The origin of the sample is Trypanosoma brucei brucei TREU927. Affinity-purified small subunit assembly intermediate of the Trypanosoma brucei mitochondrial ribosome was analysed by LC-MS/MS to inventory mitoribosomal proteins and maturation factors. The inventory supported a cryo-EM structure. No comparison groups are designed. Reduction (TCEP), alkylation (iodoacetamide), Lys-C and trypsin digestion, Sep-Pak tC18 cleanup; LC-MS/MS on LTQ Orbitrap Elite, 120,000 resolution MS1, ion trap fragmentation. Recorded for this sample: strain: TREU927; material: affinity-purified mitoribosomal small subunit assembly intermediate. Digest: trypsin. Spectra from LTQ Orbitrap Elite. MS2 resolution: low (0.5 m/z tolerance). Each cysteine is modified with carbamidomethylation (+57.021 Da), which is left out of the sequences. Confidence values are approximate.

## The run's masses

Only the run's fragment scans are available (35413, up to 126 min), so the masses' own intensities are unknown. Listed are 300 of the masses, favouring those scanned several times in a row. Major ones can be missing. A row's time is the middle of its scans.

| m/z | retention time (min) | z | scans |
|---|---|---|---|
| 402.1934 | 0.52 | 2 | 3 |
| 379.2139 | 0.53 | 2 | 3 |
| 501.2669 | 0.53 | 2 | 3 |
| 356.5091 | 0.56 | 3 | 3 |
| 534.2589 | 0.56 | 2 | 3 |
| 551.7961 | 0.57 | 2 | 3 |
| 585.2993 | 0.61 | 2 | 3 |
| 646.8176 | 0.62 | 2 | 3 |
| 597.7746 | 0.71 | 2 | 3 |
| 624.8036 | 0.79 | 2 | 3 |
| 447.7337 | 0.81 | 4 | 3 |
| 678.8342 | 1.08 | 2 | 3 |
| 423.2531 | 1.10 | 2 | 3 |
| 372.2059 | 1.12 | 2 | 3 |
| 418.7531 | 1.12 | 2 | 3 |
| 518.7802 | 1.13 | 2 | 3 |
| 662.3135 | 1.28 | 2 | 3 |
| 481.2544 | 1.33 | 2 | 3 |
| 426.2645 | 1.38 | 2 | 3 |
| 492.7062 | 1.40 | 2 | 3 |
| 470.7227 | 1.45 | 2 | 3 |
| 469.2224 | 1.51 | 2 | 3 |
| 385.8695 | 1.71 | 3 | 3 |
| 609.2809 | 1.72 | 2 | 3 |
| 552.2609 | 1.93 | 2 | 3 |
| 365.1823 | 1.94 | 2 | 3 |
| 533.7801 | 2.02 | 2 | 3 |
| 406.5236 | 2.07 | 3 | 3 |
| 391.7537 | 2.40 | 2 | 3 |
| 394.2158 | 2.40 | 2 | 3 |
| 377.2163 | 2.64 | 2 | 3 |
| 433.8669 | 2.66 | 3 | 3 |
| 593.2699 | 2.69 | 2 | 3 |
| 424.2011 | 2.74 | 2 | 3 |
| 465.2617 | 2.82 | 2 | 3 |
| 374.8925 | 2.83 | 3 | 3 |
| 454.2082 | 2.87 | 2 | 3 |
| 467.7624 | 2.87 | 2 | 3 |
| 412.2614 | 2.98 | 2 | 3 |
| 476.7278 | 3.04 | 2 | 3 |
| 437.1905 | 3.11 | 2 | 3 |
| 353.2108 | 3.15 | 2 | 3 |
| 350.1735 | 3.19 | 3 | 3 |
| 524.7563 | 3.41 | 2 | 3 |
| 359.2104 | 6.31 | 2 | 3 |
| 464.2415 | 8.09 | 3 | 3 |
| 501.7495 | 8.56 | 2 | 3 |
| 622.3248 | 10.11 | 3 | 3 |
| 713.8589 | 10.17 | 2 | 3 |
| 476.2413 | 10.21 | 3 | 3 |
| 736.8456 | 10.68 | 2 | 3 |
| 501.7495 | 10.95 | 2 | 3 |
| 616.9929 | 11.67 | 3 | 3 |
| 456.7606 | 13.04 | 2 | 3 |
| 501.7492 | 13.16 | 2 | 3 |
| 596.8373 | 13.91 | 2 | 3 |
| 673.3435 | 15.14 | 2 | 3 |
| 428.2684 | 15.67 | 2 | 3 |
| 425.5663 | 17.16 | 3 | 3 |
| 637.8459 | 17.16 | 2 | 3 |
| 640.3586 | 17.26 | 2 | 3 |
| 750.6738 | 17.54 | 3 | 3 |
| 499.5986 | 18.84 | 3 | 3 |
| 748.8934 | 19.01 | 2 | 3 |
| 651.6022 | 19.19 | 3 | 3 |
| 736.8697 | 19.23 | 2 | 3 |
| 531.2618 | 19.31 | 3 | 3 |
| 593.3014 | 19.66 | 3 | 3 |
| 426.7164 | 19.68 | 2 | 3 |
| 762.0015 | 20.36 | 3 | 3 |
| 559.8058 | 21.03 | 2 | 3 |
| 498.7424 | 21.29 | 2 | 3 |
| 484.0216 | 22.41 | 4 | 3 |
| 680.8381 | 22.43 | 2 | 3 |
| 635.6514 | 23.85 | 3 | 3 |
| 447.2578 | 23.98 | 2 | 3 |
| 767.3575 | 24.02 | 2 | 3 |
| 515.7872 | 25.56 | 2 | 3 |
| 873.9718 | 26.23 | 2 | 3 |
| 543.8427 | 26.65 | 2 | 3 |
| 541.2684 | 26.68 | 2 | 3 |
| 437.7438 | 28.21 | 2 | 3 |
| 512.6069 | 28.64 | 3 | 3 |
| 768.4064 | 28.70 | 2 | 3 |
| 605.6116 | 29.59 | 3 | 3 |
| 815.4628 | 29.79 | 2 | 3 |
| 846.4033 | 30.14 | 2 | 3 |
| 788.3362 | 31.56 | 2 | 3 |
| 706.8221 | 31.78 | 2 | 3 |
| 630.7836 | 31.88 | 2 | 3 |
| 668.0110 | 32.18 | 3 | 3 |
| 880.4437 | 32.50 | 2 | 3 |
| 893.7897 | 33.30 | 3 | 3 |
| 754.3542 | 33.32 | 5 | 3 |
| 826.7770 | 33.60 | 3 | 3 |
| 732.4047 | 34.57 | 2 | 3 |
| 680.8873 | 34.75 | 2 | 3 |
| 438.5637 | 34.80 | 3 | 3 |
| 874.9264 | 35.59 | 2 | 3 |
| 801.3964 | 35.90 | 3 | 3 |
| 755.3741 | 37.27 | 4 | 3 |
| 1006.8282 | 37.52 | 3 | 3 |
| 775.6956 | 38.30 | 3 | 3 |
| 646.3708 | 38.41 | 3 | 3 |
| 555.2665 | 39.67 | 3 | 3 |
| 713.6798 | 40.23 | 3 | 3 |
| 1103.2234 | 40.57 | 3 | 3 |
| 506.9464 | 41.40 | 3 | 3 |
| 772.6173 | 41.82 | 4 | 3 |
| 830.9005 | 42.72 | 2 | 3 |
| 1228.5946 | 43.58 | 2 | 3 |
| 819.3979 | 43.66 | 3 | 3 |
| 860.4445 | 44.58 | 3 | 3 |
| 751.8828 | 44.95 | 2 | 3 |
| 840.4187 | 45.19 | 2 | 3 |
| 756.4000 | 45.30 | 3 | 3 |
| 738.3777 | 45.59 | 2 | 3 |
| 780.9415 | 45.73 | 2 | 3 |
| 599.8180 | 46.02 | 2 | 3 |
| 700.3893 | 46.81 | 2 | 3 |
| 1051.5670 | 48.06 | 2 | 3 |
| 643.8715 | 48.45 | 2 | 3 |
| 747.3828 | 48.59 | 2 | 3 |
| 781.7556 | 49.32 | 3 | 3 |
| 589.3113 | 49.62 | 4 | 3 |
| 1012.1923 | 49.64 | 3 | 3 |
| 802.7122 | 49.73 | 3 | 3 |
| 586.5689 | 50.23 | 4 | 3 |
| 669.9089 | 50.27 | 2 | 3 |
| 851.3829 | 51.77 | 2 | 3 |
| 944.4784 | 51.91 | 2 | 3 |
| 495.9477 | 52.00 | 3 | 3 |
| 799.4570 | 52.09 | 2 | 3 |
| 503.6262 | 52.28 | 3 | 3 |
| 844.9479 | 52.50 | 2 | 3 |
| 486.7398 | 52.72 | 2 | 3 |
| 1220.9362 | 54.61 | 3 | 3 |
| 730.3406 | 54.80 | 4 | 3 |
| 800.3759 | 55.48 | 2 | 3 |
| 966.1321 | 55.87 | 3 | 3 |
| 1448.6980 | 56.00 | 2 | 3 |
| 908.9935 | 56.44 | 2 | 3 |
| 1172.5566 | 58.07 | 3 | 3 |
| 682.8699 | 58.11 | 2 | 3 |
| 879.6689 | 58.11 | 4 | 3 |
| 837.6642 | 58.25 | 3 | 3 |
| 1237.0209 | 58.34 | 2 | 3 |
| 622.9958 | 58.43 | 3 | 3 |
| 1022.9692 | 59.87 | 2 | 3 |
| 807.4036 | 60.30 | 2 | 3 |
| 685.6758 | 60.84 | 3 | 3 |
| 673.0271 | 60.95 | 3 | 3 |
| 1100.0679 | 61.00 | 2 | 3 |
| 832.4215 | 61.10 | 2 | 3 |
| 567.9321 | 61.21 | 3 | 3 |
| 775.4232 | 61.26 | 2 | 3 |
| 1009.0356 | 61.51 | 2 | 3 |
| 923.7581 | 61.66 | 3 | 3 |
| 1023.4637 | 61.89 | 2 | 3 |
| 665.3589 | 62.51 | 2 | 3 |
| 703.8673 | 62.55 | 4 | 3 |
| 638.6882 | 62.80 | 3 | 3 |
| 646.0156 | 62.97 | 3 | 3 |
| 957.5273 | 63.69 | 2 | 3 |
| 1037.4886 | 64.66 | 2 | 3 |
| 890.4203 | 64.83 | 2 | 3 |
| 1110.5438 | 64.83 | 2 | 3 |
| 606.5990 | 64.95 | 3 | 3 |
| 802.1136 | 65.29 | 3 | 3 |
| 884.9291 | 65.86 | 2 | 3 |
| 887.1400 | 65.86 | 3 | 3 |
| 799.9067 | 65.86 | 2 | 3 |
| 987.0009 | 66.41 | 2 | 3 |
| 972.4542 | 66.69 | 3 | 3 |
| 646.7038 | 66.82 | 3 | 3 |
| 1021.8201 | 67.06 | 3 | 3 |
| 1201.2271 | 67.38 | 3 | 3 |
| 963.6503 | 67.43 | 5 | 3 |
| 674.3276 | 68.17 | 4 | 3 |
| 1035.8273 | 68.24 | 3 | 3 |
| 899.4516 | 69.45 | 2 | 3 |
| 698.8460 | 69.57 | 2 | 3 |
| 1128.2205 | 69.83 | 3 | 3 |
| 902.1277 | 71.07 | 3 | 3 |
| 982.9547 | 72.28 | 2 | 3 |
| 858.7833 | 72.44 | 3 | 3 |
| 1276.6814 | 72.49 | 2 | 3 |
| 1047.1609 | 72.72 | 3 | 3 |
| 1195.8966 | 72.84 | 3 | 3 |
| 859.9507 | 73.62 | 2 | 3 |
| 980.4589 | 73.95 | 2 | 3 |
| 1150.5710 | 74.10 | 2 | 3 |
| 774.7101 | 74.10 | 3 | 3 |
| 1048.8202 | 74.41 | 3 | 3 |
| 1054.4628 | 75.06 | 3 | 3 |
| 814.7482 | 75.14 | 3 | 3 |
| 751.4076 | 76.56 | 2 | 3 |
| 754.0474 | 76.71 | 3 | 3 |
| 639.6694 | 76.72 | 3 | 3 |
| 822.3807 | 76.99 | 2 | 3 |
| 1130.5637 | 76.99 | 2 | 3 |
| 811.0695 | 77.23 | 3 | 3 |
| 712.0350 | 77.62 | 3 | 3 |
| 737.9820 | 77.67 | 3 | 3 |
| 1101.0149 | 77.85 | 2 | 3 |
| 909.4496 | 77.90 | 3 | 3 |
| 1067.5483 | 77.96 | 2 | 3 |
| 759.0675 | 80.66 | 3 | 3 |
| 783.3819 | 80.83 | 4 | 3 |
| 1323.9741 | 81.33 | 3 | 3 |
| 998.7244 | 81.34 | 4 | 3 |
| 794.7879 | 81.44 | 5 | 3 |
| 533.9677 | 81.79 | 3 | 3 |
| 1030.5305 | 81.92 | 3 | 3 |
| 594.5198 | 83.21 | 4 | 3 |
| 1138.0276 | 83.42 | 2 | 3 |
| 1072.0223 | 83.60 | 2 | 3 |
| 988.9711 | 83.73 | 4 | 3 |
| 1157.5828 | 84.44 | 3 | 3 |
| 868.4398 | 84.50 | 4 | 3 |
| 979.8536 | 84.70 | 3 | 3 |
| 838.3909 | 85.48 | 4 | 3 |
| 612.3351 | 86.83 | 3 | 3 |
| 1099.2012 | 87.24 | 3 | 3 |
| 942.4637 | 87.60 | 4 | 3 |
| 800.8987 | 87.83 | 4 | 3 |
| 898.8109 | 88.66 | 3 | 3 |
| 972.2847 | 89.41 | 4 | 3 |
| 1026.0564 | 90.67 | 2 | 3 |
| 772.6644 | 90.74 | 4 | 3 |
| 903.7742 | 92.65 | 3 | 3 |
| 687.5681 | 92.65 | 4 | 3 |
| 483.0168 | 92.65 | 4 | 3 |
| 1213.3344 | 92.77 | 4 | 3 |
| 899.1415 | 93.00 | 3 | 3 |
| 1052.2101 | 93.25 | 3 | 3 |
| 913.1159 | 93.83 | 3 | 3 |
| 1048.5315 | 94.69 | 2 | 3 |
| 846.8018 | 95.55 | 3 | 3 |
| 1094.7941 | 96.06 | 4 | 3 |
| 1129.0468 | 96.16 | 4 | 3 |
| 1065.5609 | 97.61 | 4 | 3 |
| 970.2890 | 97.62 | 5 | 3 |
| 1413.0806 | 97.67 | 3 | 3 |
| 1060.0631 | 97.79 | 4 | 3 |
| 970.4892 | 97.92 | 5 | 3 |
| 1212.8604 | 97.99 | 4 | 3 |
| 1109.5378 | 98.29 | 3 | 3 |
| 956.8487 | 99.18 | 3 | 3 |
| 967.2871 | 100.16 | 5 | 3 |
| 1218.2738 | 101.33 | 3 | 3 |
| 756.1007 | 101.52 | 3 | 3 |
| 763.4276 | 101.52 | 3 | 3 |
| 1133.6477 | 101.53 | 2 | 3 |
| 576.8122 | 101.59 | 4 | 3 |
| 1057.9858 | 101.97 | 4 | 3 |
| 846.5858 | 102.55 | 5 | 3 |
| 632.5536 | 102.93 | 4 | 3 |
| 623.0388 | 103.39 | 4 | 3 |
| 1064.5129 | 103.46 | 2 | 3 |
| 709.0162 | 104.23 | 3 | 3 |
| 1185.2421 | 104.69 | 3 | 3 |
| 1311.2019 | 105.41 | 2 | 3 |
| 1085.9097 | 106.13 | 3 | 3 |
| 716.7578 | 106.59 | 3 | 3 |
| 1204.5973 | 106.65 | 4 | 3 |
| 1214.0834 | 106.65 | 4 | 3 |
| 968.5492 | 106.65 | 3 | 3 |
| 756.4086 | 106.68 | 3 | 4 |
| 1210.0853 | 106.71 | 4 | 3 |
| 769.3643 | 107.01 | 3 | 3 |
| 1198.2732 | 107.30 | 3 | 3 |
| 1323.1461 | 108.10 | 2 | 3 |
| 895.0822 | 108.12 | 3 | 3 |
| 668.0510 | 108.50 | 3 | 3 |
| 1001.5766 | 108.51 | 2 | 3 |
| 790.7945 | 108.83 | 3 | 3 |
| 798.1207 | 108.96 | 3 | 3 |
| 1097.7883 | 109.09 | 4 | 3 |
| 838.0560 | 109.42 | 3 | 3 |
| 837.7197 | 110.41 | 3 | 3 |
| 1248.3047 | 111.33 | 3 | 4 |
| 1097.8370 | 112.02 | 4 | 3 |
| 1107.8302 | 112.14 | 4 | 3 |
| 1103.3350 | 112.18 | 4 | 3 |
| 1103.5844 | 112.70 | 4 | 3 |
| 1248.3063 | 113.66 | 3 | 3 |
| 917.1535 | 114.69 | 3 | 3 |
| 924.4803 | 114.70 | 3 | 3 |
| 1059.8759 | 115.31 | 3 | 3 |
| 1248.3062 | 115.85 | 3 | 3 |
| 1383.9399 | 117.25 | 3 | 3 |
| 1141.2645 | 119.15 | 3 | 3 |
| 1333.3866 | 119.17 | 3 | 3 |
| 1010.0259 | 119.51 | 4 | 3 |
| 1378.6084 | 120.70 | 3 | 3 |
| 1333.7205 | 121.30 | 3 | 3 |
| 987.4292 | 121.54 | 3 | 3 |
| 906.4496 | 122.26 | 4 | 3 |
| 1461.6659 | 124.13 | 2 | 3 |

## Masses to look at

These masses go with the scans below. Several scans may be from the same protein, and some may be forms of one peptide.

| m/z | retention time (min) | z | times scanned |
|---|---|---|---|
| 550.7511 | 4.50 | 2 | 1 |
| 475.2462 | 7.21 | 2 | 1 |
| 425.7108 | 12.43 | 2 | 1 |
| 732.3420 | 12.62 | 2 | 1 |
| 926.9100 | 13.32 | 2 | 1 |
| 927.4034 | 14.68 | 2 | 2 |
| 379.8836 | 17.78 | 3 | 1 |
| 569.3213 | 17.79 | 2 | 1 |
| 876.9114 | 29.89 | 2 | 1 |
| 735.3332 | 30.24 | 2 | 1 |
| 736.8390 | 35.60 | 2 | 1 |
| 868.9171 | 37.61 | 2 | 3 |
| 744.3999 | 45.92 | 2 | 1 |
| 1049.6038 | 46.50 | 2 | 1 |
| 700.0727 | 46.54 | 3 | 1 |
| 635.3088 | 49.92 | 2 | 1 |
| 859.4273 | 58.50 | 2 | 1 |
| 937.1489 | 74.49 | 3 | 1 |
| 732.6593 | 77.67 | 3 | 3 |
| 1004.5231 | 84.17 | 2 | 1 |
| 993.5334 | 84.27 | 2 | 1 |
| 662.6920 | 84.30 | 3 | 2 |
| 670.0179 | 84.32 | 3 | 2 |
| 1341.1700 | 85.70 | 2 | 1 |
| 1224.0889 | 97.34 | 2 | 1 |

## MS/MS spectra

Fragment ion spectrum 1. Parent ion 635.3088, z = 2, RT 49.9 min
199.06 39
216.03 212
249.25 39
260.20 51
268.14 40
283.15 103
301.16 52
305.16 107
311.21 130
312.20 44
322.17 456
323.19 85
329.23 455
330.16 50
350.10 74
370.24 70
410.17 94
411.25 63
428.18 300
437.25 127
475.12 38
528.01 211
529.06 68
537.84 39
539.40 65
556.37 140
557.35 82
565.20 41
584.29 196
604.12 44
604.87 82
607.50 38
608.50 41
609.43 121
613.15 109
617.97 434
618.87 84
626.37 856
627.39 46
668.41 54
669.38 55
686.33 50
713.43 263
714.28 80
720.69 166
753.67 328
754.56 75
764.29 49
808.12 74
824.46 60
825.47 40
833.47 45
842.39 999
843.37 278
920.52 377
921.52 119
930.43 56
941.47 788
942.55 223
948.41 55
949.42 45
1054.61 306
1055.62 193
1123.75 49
Candidate: NTLVEEFDFR - 0.99
Fragment matches: 322.17 y2; 437.25 y3; 584.29 y4; 713.43 y5; 842.39 y6; 941.47 y7; 1054.61 y8; 528.01 y8++; 216.03 b2; 329.23 b3; 428.18 b4; 557.35 b5; 686.33 b6; 833.47 b7; 948.41 b8; 305.16 y2-NH3; 824.46 y6-H2O; 199.06 b2-NH3; 311.21 b3-H2O; 410.17 b4-H2O; 539.40 b5-H2O; 668.41 b6-H2O; 669.38 b6-NH3; 930.43 b8-H2O; 301.16 a3; 626.37 parent-H2O++; 714.28 y5 isotope; 825.47 y6-H2O isotope; 843.37 y6 isotope; 942.55 y7 isotope; 1055.62 y8 isotope

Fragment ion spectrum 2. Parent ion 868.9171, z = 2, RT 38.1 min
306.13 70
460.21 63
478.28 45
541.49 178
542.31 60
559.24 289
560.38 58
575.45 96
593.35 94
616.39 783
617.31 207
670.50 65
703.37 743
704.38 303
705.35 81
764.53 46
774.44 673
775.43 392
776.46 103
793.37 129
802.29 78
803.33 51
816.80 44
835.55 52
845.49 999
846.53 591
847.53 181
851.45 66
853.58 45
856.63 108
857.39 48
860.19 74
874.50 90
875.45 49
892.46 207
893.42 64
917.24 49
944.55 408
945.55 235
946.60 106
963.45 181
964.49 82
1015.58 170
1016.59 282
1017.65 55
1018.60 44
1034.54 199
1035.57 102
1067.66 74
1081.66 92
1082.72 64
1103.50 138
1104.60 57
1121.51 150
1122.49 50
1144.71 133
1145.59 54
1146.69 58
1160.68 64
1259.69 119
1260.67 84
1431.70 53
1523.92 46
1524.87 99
Candidate: YGGSLDEAVAASGPGVMR - 0.99
Fragment matches: 306.13 y2; 559.24 y5; 616.39 y6; 703.37 y7; 774.44 y8; 845.49 y9; 944.55 y10; 1015.58 y11; 1144.71 y12; 1259.69 y13; 478.28 b5; 593.35 b6; 793.37 b8; 892.46 b9; 963.45 b10; 1034.54 b11; 1121.51 b12; 1431.70 b16; 460.21 b5-H2O; 874.50 b9-H2O; 1016.59 b11-H2O; 1103.50 b12-H2O; 1160.68 b13-H2O; 860.19 parent-H2O++; 560.38 y5 isotope; 617.31 y6 isotope; 704.38 y7 isotope; 775.43 y8 isotope; 846.53 y9 isotope; 893.42 b9 isotope; 945.55 y10 isotope; 964.49 b10 isotope; 1017.65 b11-H2O isotope; 1035.57 b11 isotope; 1104.60 b12-H2O isotope; 1122.49 b12 isotope; 1145.59 y12 isotope; 1260.67 y13 isotope

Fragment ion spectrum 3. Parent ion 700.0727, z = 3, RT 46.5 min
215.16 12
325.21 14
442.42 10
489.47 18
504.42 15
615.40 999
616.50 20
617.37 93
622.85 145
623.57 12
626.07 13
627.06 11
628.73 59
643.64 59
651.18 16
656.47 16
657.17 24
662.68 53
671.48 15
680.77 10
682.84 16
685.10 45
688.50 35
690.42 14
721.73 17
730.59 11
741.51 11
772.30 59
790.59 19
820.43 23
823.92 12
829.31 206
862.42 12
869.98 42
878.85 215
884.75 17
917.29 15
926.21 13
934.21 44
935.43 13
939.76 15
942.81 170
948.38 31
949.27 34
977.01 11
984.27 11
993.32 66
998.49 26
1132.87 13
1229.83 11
Candidate: ITQVNTRPPTFLLQLQTK - 0.99
Fragment matches: 617.37 y5; 643.64 y11++; 772.30 y13++; 829.31 y14++; 878.85 y15++; 942.81 y16++; 993.32 y17++; 662.68 y17+++; 657.17 b6; 685.10 b12++; 622.85 y16-H2O+++

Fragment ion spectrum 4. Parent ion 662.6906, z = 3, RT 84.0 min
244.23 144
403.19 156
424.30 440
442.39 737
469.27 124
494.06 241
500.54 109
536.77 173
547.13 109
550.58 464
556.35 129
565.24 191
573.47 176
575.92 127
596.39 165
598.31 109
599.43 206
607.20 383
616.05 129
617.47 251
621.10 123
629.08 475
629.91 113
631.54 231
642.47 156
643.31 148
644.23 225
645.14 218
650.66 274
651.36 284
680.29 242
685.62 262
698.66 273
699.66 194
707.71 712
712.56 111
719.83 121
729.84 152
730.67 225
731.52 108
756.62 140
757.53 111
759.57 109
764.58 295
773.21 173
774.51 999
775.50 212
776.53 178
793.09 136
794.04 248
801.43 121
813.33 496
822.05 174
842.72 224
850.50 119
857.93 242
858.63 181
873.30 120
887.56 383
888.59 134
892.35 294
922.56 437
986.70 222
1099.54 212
Candidate: VSDTTLLQQLLNSMPTPK - 0.99
Fragment matches: 244.23 y2; 442.39 y4; 573.47 y5; 774.51 y7; 887.56 y8; 565.24 y10++; 629.08 y11++; 685.62 y12++; 617.47 b6; 858.63 b8; 986.70 b9; 494.06 b9++; 550.58 b10++; 607.20 b11++; 707.71 b13++; 773.21 b14++; 642.47 y6-H2O; 599.43 b6-H2O; 698.66 b13-H2O++; 775.50 y7 isotope; 888.59 y8 isotope

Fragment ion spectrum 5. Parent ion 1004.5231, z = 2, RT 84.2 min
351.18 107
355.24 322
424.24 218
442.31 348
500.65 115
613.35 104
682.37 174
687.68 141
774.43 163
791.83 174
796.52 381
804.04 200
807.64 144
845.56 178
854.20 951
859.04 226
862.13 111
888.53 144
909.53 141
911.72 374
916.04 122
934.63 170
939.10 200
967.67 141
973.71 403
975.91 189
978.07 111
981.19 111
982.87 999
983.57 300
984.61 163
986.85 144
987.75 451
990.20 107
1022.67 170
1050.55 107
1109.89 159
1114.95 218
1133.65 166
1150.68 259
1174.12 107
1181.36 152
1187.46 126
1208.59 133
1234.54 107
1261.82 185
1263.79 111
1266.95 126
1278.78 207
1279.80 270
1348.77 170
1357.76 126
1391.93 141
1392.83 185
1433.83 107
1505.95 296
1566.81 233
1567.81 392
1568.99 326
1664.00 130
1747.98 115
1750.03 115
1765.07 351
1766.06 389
Candidate: none found

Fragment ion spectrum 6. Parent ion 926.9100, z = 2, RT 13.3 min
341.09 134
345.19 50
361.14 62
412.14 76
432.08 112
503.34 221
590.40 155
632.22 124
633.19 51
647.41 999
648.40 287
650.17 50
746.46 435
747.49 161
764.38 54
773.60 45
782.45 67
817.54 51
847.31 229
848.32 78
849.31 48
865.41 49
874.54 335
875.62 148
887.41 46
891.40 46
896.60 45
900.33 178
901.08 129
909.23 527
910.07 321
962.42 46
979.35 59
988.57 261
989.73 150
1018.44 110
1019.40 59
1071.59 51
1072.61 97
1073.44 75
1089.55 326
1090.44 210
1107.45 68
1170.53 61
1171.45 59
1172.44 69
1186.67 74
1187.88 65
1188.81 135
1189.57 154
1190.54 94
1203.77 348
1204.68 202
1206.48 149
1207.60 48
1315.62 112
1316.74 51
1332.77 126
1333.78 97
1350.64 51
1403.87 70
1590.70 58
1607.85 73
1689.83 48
Candidate: ECCAENTNGAVGSSAVVK - 0.99
Fragment matches: 345.19 y3; 503.34 y5; 590.40 y6; 647.41 y7; 746.46 y8; 817.54 y9; 874.54 y10; 988.57 y11; 1089.55 y12; 1203.77 y13; 1332.77 y14; 1403.87 y15; 782.45 y16++; 650.17 b5; 764.38 b6; 865.41 b7; 979.35 b8; 1107.45 b10; 1206.48 b11; 1350.64 b13; 1607.85 b16; 1071.59 y12-H2O; 1072.61 y12-NH3; 1186.67 y13-NH3; 1315.62 y14-NH3; 432.08 b3-H2O; 632.22 b5-H2O; 847.31 b7-H2O; 962.42 b8-NH3; 1018.44 b9-H2O; 1189.57 b11-NH3; 1590.70 b16-NH3; 1689.83 b17-NH3; 648.40 y7 isotope; 747.49 y8 isotope; 875.62 y10 isotope; 989.73 y11 isotope; 1073.44 y12-NH3 isotope; 1090.44 y12 isotope; 1190.54 b11-NH3 isotope; 1204.68 y13 isotope; 1207.60 b11 isotope; 1316.74 y14-NH3 isotope; 1333.78 y14 isotope

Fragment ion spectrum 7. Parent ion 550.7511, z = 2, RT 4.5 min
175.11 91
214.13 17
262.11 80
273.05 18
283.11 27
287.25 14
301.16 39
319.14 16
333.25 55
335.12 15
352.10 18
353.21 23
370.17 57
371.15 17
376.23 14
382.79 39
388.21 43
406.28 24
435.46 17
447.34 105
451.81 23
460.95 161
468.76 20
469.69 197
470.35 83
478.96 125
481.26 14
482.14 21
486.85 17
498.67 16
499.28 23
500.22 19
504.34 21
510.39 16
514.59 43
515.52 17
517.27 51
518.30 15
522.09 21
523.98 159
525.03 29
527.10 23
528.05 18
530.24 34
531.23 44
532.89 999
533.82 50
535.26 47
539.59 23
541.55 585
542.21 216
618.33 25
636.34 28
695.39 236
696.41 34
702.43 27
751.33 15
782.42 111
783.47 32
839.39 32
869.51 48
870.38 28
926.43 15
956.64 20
Candidate: GSSSSFTNASR - 0.99
Fragment matches: 175.11 y1; 262.11 y2; 333.25 y3; 447.34 y4; 695.39 y6; 782.42 y7; 869.51 y8; 956.64 y9; 478.96 y9++; 406.28 b5; 839.39 b9; 530.24 y5-H2O; 531.23 y5-NH3; 469.69 y9-H2O++; 301.16 b4-H2O; 388.21 b5-H2O; 535.26 b6-H2O; 636.34 b7-H2O; 541.55 parent-H2O++; 696.41 y6 isotope; 783.47 y7 isotope; 870.38 y8 isotope

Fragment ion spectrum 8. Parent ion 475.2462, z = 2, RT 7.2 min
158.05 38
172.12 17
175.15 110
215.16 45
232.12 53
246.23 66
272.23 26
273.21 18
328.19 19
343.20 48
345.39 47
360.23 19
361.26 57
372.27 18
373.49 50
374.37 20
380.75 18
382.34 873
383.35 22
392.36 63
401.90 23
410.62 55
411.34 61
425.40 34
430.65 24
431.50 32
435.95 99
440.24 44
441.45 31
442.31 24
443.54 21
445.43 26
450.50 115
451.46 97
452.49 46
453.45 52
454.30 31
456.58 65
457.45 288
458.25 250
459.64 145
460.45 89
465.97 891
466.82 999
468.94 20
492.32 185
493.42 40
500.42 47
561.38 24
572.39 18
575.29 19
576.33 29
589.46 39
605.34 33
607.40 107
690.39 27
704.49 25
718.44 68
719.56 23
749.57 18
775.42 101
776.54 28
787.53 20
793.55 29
Candidate: ADRDFIGR - 0.99
Fragment matches: 175.15 y1; 232.12 y2; 345.39 y3; 492.32 y4; 607.40 y5; 382.34 y6++; 343.20 b3; 458.25 b4; 605.34 b5; 718.44 b6; 775.42 b7; 215.16 y2-NH3; 440.24 b4-H2O; 690.39 a6; 465.97 parent-H2O++; 493.42 y4 isotope; 719.56 b6 isotope; 776.54 b7 isotope

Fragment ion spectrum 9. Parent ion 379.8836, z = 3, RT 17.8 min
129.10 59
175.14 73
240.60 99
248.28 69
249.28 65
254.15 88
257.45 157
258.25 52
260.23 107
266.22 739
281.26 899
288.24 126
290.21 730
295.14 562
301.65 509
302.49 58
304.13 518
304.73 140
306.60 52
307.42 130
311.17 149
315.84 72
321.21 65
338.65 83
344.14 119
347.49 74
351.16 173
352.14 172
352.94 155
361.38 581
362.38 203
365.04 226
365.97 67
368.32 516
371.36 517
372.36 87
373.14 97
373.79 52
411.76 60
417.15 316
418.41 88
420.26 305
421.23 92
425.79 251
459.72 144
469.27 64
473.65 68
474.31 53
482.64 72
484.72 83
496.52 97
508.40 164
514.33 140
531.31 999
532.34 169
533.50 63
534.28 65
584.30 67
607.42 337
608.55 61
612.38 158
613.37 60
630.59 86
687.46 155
Candidate: IHGLSVNEIR - 0.99
Fragment matches: 175.14 y1; 288.24 y2; 417.15 y3; 531.31 y4; 266.22 y4++; 315.84 y5++; 508.40 b5; 607.42 b6; 304.13 b6++; 361.38 b7++; 425.79 b8++; 514.33 y4-NH3; 290.21 b3-H2O; 532.34 y4 isotope; 608.55 b6 isotope

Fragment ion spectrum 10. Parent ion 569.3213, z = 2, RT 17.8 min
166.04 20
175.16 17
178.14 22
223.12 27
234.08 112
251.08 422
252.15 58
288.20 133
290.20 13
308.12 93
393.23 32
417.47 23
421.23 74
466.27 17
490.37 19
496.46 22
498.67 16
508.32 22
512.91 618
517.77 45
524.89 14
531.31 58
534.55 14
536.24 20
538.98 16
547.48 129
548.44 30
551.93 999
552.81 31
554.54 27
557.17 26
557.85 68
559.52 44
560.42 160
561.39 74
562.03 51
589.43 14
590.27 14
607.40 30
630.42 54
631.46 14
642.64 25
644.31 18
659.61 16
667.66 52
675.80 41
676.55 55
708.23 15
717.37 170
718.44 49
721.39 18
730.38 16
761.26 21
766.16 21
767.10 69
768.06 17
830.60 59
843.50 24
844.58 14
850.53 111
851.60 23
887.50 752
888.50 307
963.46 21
Same neutral mass as scan 9, in a different charge state and at about the same time. The peaks in common include scan 9's b5, b6, y1, y2 and y4.
Candidate: IHGLSVNEIR - 0.99
Fragment matches: 175.16 y1; 288.20 y2; 531.31 y4; 630.42 y5; 717.37 y6; 830.60 y7; 887.50 y8; 512.91 y9++; 251.08 b2; 308.12 b3; 421.23 b4; 508.32 b5; 607.40 b6; 721.39 b7; 850.53 b8; 963.46 b9; 234.08 b2-NH3; 223.12 a2; 393.23 a4; 560.42 parent-H2O++; 631.46 y5 isotope; 718.44 y6 isotope; 851.60 b8 isotope; 888.50 y8 isotope

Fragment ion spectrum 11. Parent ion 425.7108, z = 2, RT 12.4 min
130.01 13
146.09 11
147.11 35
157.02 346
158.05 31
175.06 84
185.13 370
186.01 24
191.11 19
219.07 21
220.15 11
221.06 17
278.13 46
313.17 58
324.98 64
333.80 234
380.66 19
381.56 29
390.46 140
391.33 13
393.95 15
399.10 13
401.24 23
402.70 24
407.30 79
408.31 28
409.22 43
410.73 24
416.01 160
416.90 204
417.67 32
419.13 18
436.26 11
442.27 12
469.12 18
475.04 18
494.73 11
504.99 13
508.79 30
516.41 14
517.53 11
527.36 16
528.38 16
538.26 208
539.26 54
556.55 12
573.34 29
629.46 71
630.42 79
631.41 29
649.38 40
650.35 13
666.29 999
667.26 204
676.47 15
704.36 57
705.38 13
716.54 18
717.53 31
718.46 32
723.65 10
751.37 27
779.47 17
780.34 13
Candidate: ALQEMMK - 0.99
Fragment matches: 147.11 y1; 278.13 y2; 409.22 y3; 538.26 y4; 666.29 y5; 333.80 y5++; 390.46 y6++; 185.13 b2; 313.17 b3; 573.34 b5; 704.36 b6; 157.02 a2; 416.90 parent-H2O++; 539.26 y4 isotope; 667.26 y5 isotope; 705.38 b6 isotope

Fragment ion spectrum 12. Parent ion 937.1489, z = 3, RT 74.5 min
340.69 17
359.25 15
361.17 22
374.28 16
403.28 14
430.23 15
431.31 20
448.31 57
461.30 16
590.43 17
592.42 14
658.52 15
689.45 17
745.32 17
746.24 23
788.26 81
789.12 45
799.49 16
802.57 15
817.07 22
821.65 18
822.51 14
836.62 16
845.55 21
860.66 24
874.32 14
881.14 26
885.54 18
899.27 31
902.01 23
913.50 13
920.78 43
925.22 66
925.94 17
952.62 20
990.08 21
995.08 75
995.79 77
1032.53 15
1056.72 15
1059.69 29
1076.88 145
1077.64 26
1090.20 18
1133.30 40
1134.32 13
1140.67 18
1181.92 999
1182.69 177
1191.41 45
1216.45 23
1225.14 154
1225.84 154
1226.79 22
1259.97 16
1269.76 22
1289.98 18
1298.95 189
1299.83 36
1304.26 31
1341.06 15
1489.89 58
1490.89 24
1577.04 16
Candidate: VNFSPIYMPALSPSMDSGIIVEWKK - 0.99
Fragment matches: 1059.69 y9; 1489.89 y13; 845.55 y15++; 881.14 y16++; 995.08 y18++; 1076.88 y19++; 1133.30 y20++; 1181.92 y21++; 788.26 y21+++; 1225.14 y22++; 1298.95 y23++; 361.17 b3; 448.31 b4; 920.78 y17-H2O++; 431.31 b4-NH3; 1490.89 y13 isotope

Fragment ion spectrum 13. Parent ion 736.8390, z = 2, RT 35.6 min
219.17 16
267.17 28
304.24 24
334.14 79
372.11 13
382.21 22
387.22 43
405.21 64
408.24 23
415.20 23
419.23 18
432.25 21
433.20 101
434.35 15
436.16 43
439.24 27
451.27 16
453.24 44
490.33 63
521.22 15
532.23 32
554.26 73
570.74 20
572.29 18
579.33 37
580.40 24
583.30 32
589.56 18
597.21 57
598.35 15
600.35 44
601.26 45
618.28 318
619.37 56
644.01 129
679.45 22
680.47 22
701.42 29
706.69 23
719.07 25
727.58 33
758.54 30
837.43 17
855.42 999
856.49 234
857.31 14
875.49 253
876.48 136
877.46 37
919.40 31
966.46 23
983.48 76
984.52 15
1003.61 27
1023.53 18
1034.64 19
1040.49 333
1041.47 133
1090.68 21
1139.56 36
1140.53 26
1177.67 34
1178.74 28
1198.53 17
Candidate: ADFVGQPGFDYEK - 0.99
Fragment matches: 439.24 y3; 554.26 y4; 855.42 y7; 983.48 y8; 1040.49 y9; 1139.56 y10; 644.01 y11++; 334.14 b3; 433.20 b4; 490.33 b5; 618.28 b6; 919.40 b9; 837.43 y7-H2O; 966.46 y8-NH3; 415.20 b4-H2O; 600.35 b6-H2O; 601.26 b6-NH3; 405.21 a4; 434.35 b4 isotope; 619.37 b6 isotope; 856.49 y7 isotope; 984.52 y8 isotope; 1041.47 y9 isotope; 1140.53 y10 isotope

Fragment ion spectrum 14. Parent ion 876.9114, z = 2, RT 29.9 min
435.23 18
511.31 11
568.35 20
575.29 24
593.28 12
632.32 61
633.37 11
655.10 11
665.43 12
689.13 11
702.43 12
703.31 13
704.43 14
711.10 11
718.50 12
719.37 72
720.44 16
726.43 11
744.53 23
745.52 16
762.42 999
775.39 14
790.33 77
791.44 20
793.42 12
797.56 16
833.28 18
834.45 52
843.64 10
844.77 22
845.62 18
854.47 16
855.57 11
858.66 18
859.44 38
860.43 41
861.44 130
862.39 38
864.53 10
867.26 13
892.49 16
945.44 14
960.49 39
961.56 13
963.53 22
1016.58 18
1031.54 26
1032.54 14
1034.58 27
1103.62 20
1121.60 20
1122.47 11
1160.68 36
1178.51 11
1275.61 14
Relative to scan 2, the neutral mass is about 15.99 Da heavier. Recurring here: scan 2's b10, b11 and b12. Shifted by that mass: that scan's y6 to 632.32, y7 to 719.37, y8 to 790.33, y9 to 861.44, y10 to 960.49.
Candidate: YGGSLDEAVAASGPGVM[Oxidation]R - 0.98
Fragment matches: 632.32 y6; 719.37 y7; 790.33 y8; 861.44 y9; 960.49 y10; 1031.54 y11; 963.53 b10; 1034.58 b11; 1121.60 b12; 633.37 y6 isotope; 720.44 y7 isotope; 791.44 y8 isotope; 862.39 y9 isotope; 961.56 y10 isotope; 1032.54 y11 isotope; 1122.47 b12 isotope

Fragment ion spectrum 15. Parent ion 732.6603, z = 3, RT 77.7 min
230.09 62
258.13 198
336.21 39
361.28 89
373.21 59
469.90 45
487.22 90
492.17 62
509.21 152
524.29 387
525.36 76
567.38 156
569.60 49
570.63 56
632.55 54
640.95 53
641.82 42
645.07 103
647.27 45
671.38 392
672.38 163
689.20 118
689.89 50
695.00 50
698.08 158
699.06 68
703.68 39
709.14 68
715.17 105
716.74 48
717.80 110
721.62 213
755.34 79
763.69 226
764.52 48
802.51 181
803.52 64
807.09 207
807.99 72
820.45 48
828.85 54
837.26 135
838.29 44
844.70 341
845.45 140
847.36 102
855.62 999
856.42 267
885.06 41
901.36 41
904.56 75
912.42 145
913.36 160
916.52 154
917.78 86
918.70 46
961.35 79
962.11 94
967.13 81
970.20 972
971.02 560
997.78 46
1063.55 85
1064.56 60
Candidate: none found

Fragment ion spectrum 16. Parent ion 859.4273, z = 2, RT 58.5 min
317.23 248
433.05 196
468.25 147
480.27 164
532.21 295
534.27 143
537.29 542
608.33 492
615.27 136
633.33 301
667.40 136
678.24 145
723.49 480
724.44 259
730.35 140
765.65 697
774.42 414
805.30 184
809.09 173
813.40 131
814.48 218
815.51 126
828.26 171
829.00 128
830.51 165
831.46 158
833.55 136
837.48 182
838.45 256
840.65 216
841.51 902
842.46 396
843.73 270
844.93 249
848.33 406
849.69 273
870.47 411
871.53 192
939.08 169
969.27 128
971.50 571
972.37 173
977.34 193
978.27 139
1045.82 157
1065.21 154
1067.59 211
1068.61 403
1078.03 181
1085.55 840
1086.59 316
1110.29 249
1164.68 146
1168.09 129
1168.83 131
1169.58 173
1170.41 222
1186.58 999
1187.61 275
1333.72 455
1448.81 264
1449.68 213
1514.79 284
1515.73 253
Candidate: AVVDFTNTFDAGYLGK - 0.99
Fragment matches: 317.23 y3; 480.27 y4; 537.29 y5; 608.33 y6; 723.49 y7; 870.47 y8; 971.50 y9; 1085.55 y10; 1186.58 y11; 1333.72 y12; 667.40 y12++; 1448.81 y13; 774.42 y14++; 532.21 b5; 633.33 b6; 848.33 b8; 1514.79 b14; 1169.58 y11-NH3; 615.27 b6-H2O; 730.35 b7-NH3; 830.51 b8-H2O; 724.44 y7 isotope; 871.53 y8 isotope; 972.37 y9 isotope; 1086.59 y10 isotope; 1187.61 y11 isotope; 1449.68 y13 isotope; 1515.73 b14 isotope

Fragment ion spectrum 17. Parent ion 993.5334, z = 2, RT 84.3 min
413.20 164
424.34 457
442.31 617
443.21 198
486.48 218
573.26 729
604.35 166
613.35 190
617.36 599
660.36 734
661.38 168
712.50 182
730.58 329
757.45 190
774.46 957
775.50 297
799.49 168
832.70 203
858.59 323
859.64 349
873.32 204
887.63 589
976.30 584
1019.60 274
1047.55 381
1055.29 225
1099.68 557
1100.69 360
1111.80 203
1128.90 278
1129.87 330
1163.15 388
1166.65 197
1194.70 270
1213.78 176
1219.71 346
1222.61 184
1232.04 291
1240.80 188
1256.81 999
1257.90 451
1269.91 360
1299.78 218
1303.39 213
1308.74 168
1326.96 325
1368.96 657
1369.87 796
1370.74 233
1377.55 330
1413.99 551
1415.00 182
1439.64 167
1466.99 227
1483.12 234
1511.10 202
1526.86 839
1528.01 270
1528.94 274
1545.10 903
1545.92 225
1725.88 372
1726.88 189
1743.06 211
The same neutral mass as scan 4, at another charge and at about the same time. Shared peaks include scan 4's b6, b8, y4, y5, y7 and y8.
Candidate: VSDTTLLQQLLNSMPTPK - 0.99
Fragment matches: 442.31 y4; 573.26 y5; 660.36 y6; 774.46 y7; 887.63 y8; 1128.90 y10; 1256.81 y11; 1369.87 y12; 1483.12 y13; 617.36 b6; 730.58 b7; 858.59 b8; 1099.68 b10; 1326.96 b12; 1413.99 b13; 1545.10 b14; 1743.06 b16; 757.45 y7-NH3; 486.48 b5-H2O; 712.50 b7-H2O; 1194.70 b11-H2O; 1308.74 b12-H2O; 1526.86 b14-H2O; 443.21 y4 isotope; 661.38 y6 isotope; 775.50 y7 isotope; 1100.69 b10 isotope; 1257.90 y11 isotope; 1370.74 y12 isotope; 1415.00 b13 isotope; 1528.01 b14-H2O isotope; 1545.92 b14 isotope

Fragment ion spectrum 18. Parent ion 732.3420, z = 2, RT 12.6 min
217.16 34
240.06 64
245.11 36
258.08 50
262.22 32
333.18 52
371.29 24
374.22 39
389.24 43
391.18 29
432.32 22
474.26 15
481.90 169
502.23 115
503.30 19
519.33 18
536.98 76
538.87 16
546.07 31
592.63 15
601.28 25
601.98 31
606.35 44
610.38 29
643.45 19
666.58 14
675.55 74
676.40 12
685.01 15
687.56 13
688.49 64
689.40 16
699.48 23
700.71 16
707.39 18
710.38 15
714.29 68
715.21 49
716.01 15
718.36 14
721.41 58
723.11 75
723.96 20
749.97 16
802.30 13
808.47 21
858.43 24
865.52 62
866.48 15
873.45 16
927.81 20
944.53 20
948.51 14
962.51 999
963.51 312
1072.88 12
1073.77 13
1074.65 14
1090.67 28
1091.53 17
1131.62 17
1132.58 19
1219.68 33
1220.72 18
Candidate: IMEQPGSDSSVASR - 0.99
Fragment matches: 262.22 y2; 333.18 y3; 432.32 y4; 519.33 y5; 606.35 y6; 721.41 y7; 808.47 y8; 865.52 y9; 962.51 y10; 481.90 y10++; 1090.67 y11; 1219.68 y12; 610.38 y12++; 374.22 b3; 502.23 b4; 858.43 b8; 944.53 y10-H2O; 217.16 a2; 503.30 b4 isotope; 866.48 y9 isotope; 963.51 y10 isotope; 1091.53 y11 isotope; 1220.72 y12 isotope

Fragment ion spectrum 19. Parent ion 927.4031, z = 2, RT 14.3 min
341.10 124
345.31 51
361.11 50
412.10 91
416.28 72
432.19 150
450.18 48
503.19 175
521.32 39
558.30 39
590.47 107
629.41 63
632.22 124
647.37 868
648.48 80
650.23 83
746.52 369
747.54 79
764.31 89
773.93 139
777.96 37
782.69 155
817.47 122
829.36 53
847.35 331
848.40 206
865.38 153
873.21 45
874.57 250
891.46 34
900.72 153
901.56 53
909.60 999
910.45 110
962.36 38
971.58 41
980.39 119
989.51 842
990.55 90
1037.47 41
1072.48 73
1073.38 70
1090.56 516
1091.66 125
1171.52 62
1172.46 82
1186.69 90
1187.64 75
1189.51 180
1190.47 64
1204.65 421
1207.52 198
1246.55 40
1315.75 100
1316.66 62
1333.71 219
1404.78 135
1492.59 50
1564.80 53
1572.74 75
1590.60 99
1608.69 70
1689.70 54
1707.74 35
Relative to scan 6, the neutral mass is about 0.99 Da heavier. Shared peaks include that scan's b6, b7, y3, y6, y7, y8, y9 and y10.
Candidate: ECCAENTN[Deamidated]GAVGSSAVVK - 0.99
Fragment matches: 345.31 y3; 416.28 y4; 590.47 y6; 647.37 y7; 746.52 y8; 817.47 y9; 874.57 y10; 989.51 y11; 1090.56 y12; 1204.65 y13; 1333.71 y14; 1404.78 y15; 1564.80 y16; 450.18 b3; 521.32 b4; 650.23 b5; 764.31 b6; 865.38 b7; 980.39 b8; 1037.47 b9; 1207.52 b11; 1608.69 b16; 629.41 y7-H2O; 971.58 y11-H2O; 1072.48 y12-H2O; 1186.69 y13-H2O; 1315.75 y14-H2O; 773.93 y16-H2O++; 432.19 b3-H2O; 503.19 b4-H2O; 632.22 b5-H2O; 847.35 b7-H2O; 962.36 b8-H2O; 1189.51 b11-H2O; 1246.55 b12-H2O; 1492.59 b15-NH3; 1590.60 b16-H2O; 1689.70 b17-H2O; 648.48 y7 isotope; 747.54 y8 isotope; 990.55 y11 isotope; 1091.66 y12 isotope

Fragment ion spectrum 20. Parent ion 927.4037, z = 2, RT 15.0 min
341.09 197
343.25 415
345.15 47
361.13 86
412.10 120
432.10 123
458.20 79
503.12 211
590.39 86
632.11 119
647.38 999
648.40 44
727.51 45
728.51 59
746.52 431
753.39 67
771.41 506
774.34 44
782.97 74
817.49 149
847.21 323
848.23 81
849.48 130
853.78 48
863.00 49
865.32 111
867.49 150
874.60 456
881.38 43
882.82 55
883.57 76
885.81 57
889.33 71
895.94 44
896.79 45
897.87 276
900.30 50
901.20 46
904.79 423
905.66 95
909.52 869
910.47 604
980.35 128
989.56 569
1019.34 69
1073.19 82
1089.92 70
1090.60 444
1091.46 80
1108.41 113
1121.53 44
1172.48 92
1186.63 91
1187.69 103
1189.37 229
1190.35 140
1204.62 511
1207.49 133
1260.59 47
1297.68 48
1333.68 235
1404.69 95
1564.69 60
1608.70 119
Same precursor as scan 19. Recurring here: scan 19's y9, y10, y11, y12, y13, y14, y15 and y16.
Candidate: ECCAENTN[Deamidated]GAVGSSAVVK - 0.99
Fragment matches: 345.15 y3; 590.39 y6; 647.38 y7; 746.52 y8; 817.49 y9; 874.60 y10; 989.56 y11; 1090.60 y12; 1204.62 y13; 1333.68 y14; 1404.69 y15; 1564.69 y16; 782.97 y16++; 863.00 y17++; 865.32 b7; 980.35 b8; 1108.41 b10; 1207.49 b11; 1608.70 b16; 728.51 y8-H2O; 1186.63 y13-H2O; 1187.69 y13-NH3; 432.10 b3-H2O; 503.12 b4-H2O; 632.11 b5-H2O; 847.21 b7-H2O; 1019.34 b9-H2O; 1189.37 b11-H2O; 648.40 y7 isotope; 1091.46 y12 isotope; 1190.35 b11-H2O isotope

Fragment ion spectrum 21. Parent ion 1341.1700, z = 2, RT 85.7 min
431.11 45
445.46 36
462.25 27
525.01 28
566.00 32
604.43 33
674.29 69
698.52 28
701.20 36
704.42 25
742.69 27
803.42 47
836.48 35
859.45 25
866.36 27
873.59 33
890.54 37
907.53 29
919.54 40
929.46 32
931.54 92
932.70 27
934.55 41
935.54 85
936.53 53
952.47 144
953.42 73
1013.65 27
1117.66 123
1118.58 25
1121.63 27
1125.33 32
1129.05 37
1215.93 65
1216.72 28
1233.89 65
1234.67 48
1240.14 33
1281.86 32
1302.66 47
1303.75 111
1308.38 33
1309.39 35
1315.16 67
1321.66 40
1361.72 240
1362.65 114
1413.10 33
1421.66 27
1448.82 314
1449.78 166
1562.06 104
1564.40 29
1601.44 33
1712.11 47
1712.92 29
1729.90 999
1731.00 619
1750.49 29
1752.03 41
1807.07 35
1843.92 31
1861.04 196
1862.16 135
Compared with scan 12, the neutral mass is about 128.10 Da lighter. Moved by the same mass, divided by the ion's charge: that scan's y9 to 931.54 (y8 here), y13 to 1361.72 (y12 here), y21++ to 1117.66 (y20++ here).
Candidate: VNFSPIYMPALSPSMDSGIIVEWK - 0.90
Fragment matches: 462.25 y3; 674.29 y5; 931.54 y8; 1361.72 y12; 1448.82 y13; 1562.06 y14; 1729.90 y16; 1861.04 y17; 1117.66 y20++; 952.47 b8; 1843.92 y17-NH3; 431.11 b4-NH3; 803.42 b7-H2O; 934.55 b8-H2O; 935.54 b8-NH3; 1302.66 b12-H2O; 1303.75 b12-NH3; 932.70 y8 isotope; 936.53 b8-NH3 isotope; 953.42 b8 isotope; 1362.65 y12 isotope; 1449.78 y13 isotope; 1731.00 y16 isotope; 1862.16 y17 isotope

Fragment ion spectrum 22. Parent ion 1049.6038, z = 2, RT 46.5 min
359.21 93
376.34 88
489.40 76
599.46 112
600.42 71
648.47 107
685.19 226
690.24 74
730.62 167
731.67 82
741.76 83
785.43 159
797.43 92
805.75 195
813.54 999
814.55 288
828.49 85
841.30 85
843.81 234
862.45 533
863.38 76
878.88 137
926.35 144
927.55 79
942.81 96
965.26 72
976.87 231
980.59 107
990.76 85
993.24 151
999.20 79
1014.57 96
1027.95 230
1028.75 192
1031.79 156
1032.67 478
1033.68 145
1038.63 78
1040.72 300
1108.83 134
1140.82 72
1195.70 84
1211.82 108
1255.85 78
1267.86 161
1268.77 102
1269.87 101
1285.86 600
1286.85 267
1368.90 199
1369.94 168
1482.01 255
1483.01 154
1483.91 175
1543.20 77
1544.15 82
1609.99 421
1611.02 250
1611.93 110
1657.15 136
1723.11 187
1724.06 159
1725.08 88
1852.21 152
The same neutral mass as scan 3, at another charge and at about the same time. Recurring here: that scan's b12++, y15++, y16++ and y17++.
Candidate: ITQVNTRPPTFLLQLQTK - 0.99
Fragment matches: 376.34 y3; 489.40 y4; 730.62 y6; 990.76 y8; 1285.86 y11; 1543.20 y13; 1657.15 y14; 878.88 y15++; 942.81 y16++; 993.24 y17++; 813.54 b7; 1108.83 b10; 1255.85 b11; 1368.90 b12; 685.19 b12++; 1482.01 b13; 741.76 b13++; 1609.99 b14; 805.75 b14++; 1723.11 b15; 862.45 b15++; 926.35 b16++; 976.87 b17++; 359.21 y3-NH3; 599.46 y5-H2O; 1267.86 y11-H2O; 1040.72 parent-H2O++; 731.67 y6 isotope; 814.55 b7 isotope; 1268.77 y11-H2O isotope; 1286.85 y11 isotope; 1369.94 b12 isotope; 1483.01 b13 isotope; 1544.15 y13 isotope; 1611.02 b14 isotope; 1724.06 b15 isotope

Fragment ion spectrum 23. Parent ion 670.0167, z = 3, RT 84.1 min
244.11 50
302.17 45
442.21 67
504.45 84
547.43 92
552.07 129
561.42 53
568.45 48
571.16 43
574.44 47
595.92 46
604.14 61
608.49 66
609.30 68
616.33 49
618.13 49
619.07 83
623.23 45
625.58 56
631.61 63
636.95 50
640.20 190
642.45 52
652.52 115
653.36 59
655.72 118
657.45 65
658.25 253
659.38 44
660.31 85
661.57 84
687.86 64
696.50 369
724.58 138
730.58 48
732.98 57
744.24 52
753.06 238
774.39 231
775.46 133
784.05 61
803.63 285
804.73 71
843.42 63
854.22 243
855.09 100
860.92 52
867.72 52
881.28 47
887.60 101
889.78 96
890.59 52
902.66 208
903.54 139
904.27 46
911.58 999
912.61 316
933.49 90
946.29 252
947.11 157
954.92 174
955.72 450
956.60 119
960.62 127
Candidate: unknown

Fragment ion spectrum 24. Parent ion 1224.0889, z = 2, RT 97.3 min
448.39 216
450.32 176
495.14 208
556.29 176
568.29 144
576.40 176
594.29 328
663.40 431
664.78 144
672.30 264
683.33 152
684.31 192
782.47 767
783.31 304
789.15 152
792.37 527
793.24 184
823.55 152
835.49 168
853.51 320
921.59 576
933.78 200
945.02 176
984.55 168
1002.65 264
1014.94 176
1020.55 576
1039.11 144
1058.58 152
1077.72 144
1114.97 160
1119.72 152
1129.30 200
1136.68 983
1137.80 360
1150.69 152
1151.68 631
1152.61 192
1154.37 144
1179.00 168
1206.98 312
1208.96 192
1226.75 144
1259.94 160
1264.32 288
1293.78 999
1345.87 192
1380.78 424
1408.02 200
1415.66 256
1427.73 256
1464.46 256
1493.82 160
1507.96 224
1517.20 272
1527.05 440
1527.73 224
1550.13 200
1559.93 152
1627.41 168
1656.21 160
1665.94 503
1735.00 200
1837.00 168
Candidate: [Gln->pyro-Glu]-QNGETVAVASTIAAM[Oxidation]VEESQDVAK - 0.50 / another sequence or form - 0.50
Fragment matches: 1151.68 y10; 1293.78 y12; 1507.96 y14; 1665.94 y16; 683.33 b7; 782.47 b8; 853.51 b9; 789.15 y15-H2O++; 594.29 b6-H2O; 835.49 b9-H2O; 1136.68 b12-H2O; 783.31 b8 isotope; 1137.80 b12-H2O isotope; 1152.61 y10 isotope

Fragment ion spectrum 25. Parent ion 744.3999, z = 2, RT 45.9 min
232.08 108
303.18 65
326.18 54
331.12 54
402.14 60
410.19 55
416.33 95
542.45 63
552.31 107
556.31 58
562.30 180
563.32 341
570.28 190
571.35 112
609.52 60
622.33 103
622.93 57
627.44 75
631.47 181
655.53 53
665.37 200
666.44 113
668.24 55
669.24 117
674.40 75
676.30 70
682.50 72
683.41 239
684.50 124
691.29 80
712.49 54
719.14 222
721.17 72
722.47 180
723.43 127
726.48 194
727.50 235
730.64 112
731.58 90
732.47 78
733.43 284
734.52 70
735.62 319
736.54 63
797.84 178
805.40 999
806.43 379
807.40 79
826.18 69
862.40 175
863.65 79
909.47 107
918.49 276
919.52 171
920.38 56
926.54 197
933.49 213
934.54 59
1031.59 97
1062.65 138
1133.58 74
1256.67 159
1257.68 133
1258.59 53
Candidate: LLTELIGGECAVGR - 0.99
Fragment matches: 232.08 y2; 331.12 y3; 402.14 y4; 562.30 y5; 691.29 y6; 805.40 y8; 918.49 y9; 1031.59 y10; 631.47 y12++; 570.28 b5; 683.41 b6; 926.54 b9; 1256.67 b12; 674.40 y6-NH3; 622.33 y12-H2O++; 552.31 b5-H2O; 665.37 b6-H2O; 722.47 b7-H2O; 542.45 a5; 655.53 a6; 712.49 a7; 735.62 parent-H2O++; 666.44 b6-H2O isotope; 684.50 b6 isotope; 806.43 y8 isotope; 919.52 y9 isotope; 1257.68 b12 isotope

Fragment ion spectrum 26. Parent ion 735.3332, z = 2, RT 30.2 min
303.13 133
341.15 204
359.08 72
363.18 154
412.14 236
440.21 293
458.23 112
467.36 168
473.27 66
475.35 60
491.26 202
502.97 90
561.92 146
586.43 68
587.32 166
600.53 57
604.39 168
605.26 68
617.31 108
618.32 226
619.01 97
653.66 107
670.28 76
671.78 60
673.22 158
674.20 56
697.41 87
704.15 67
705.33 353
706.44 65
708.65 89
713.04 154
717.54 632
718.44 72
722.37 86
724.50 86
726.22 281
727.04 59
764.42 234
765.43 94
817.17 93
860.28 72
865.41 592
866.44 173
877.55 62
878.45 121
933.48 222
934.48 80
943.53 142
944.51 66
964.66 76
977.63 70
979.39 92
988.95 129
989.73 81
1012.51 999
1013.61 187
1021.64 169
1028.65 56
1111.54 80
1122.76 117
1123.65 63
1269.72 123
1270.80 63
Candidate: ENDVFCTIQTDK - 0.99
Fragment matches: 363.18 y3; 491.26 y4; 604.39 y5; 705.33 y6; 865.41 y7; 1012.51 y8; 1111.54 y9; 359.08 b3; 458.23 b4; 979.39 b8; 473.27 y4-H2O; 586.43 y5-H2O; 341.15 b3-H2O; 440.21 b4-H2O; 587.32 y5-NH3 or b5-H2O; 726.22 parent-H2O++; 706.44 y6 isotope; 1013.61 y8 isotope

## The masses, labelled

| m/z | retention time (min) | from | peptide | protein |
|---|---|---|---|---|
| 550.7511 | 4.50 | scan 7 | GSSSSFTNASR | Dihydrolipoamide acetyltransferase, putative (Q38C09) |
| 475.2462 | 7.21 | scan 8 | ADRDFIGR | Tb07.29D18.100 |
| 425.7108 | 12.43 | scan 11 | ALQEMMK | Tb07.29D18.100 |
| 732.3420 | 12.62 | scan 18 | IMEQPGSDSSVASR | Tb03.30P12.960 |
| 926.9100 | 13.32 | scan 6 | ECCAENTNGAVGSSAVVK | Dihydrolipoamide acetyltransferase, putative (Q38C09) |
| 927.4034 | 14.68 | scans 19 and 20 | ECCAENTN[Deamidated]GAVGSSAVVK | Dihydrolipoamide acetyltransferase, putative (Q38C09) |
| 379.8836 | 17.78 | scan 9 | IHGLSVNEIR | Tb07.29D18.100 |
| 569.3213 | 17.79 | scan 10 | IHGLSVNEIR | Tb07.29D18.100 |
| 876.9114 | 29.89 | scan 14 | YGGSLDEAVAASGPGVM[Oxidation]R | Dihydrolipoamide acetyltransferase, putative (Q38C09) |
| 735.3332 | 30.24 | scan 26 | ENDVFCTIQTDK | Dihydrolipoamide acetyltransferase, putative (Q38C09) |
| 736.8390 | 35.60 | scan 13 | ADFVGQPGFDYEK | Dihydrolipoamide acetyltransferase, putative (Q38C09) |
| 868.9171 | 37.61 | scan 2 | YGGSLDEAVAASGPGVMR | Dihydrolipoamide acetyltransferase, putative (Q38C09) |
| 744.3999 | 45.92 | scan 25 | LLTELIGGECAVGR | Tb03.30P12.960 |
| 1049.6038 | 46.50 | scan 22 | ITQVNTRPPTFLLQLQTK | Tb07.29D18.100 |
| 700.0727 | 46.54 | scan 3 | ITQVNTRPPTFLLQLQTK | Tb07.29D18.100 |
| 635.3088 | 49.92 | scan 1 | NTLVEEFDFR | Tb07.29D18.100 |
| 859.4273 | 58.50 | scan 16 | AVVDFTNTFDAGYLGK | Dihydrolipoamide acetyltransferase, putative (Q38C09) |
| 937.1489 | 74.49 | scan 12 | VNFSPIYMPALSPSMDSGIIVEWKK | Dihydrolipoamide acetyltransferase, putative (Q38C09) |
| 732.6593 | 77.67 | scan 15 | unknown | - |
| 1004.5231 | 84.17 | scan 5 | unknown | - |
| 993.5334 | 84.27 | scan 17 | VSDTTLLQQLLNSMPTPK | Dihydrolipoamide acetyltransferase, putative (Q38C09) |
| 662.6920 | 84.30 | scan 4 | VSDTTLLQQLLNSMPTPK | Dihydrolipoamide acetyltransferase, putative (Q38C09) |
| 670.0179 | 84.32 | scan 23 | unknown | - |
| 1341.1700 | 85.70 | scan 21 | VNFSPIYMPALSPSMDSGIIVEWK | Dihydrolipoamide acetyltransferase, putative (Q38C09) |
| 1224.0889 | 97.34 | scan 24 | [Gln->pyro-Glu]-QNGETVAVASTIAAM[Oxidation]VEESQDVAK (uncertain) | Dihydrolipoamide acetyltransferase, putative (Q38C09), if the peptide is right |

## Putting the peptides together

- Scans 1, 3, 8, 9, 10, 11 and 22: 5 peptides of GTP-binding protein, putative (Tb07.29D18.100, Q57TZ4). These scans cover residues 372-389, 516-533 and 542-558 of its 576 residues.
- Scans 2, 4, 6, 7, 12, 13, 14, 16, 17, 19, 20, 21 and 26: 9 peptides of Dihydrolipoamide acetyltransferase, putative (Tb10.70.5380, Q38C09). These scans cover residues 9-33, 41-68, 137-154, 179-191, 198-226 and 235-252 of its 260 residues. Scan 24 may belong here too.
- Scans 18 and 25: 2 peptides of Uncharacterized protein (Tb03.30P12.960, Q57ZB0). These scans cover residues 222-235 and 470-483 of its 582 residues.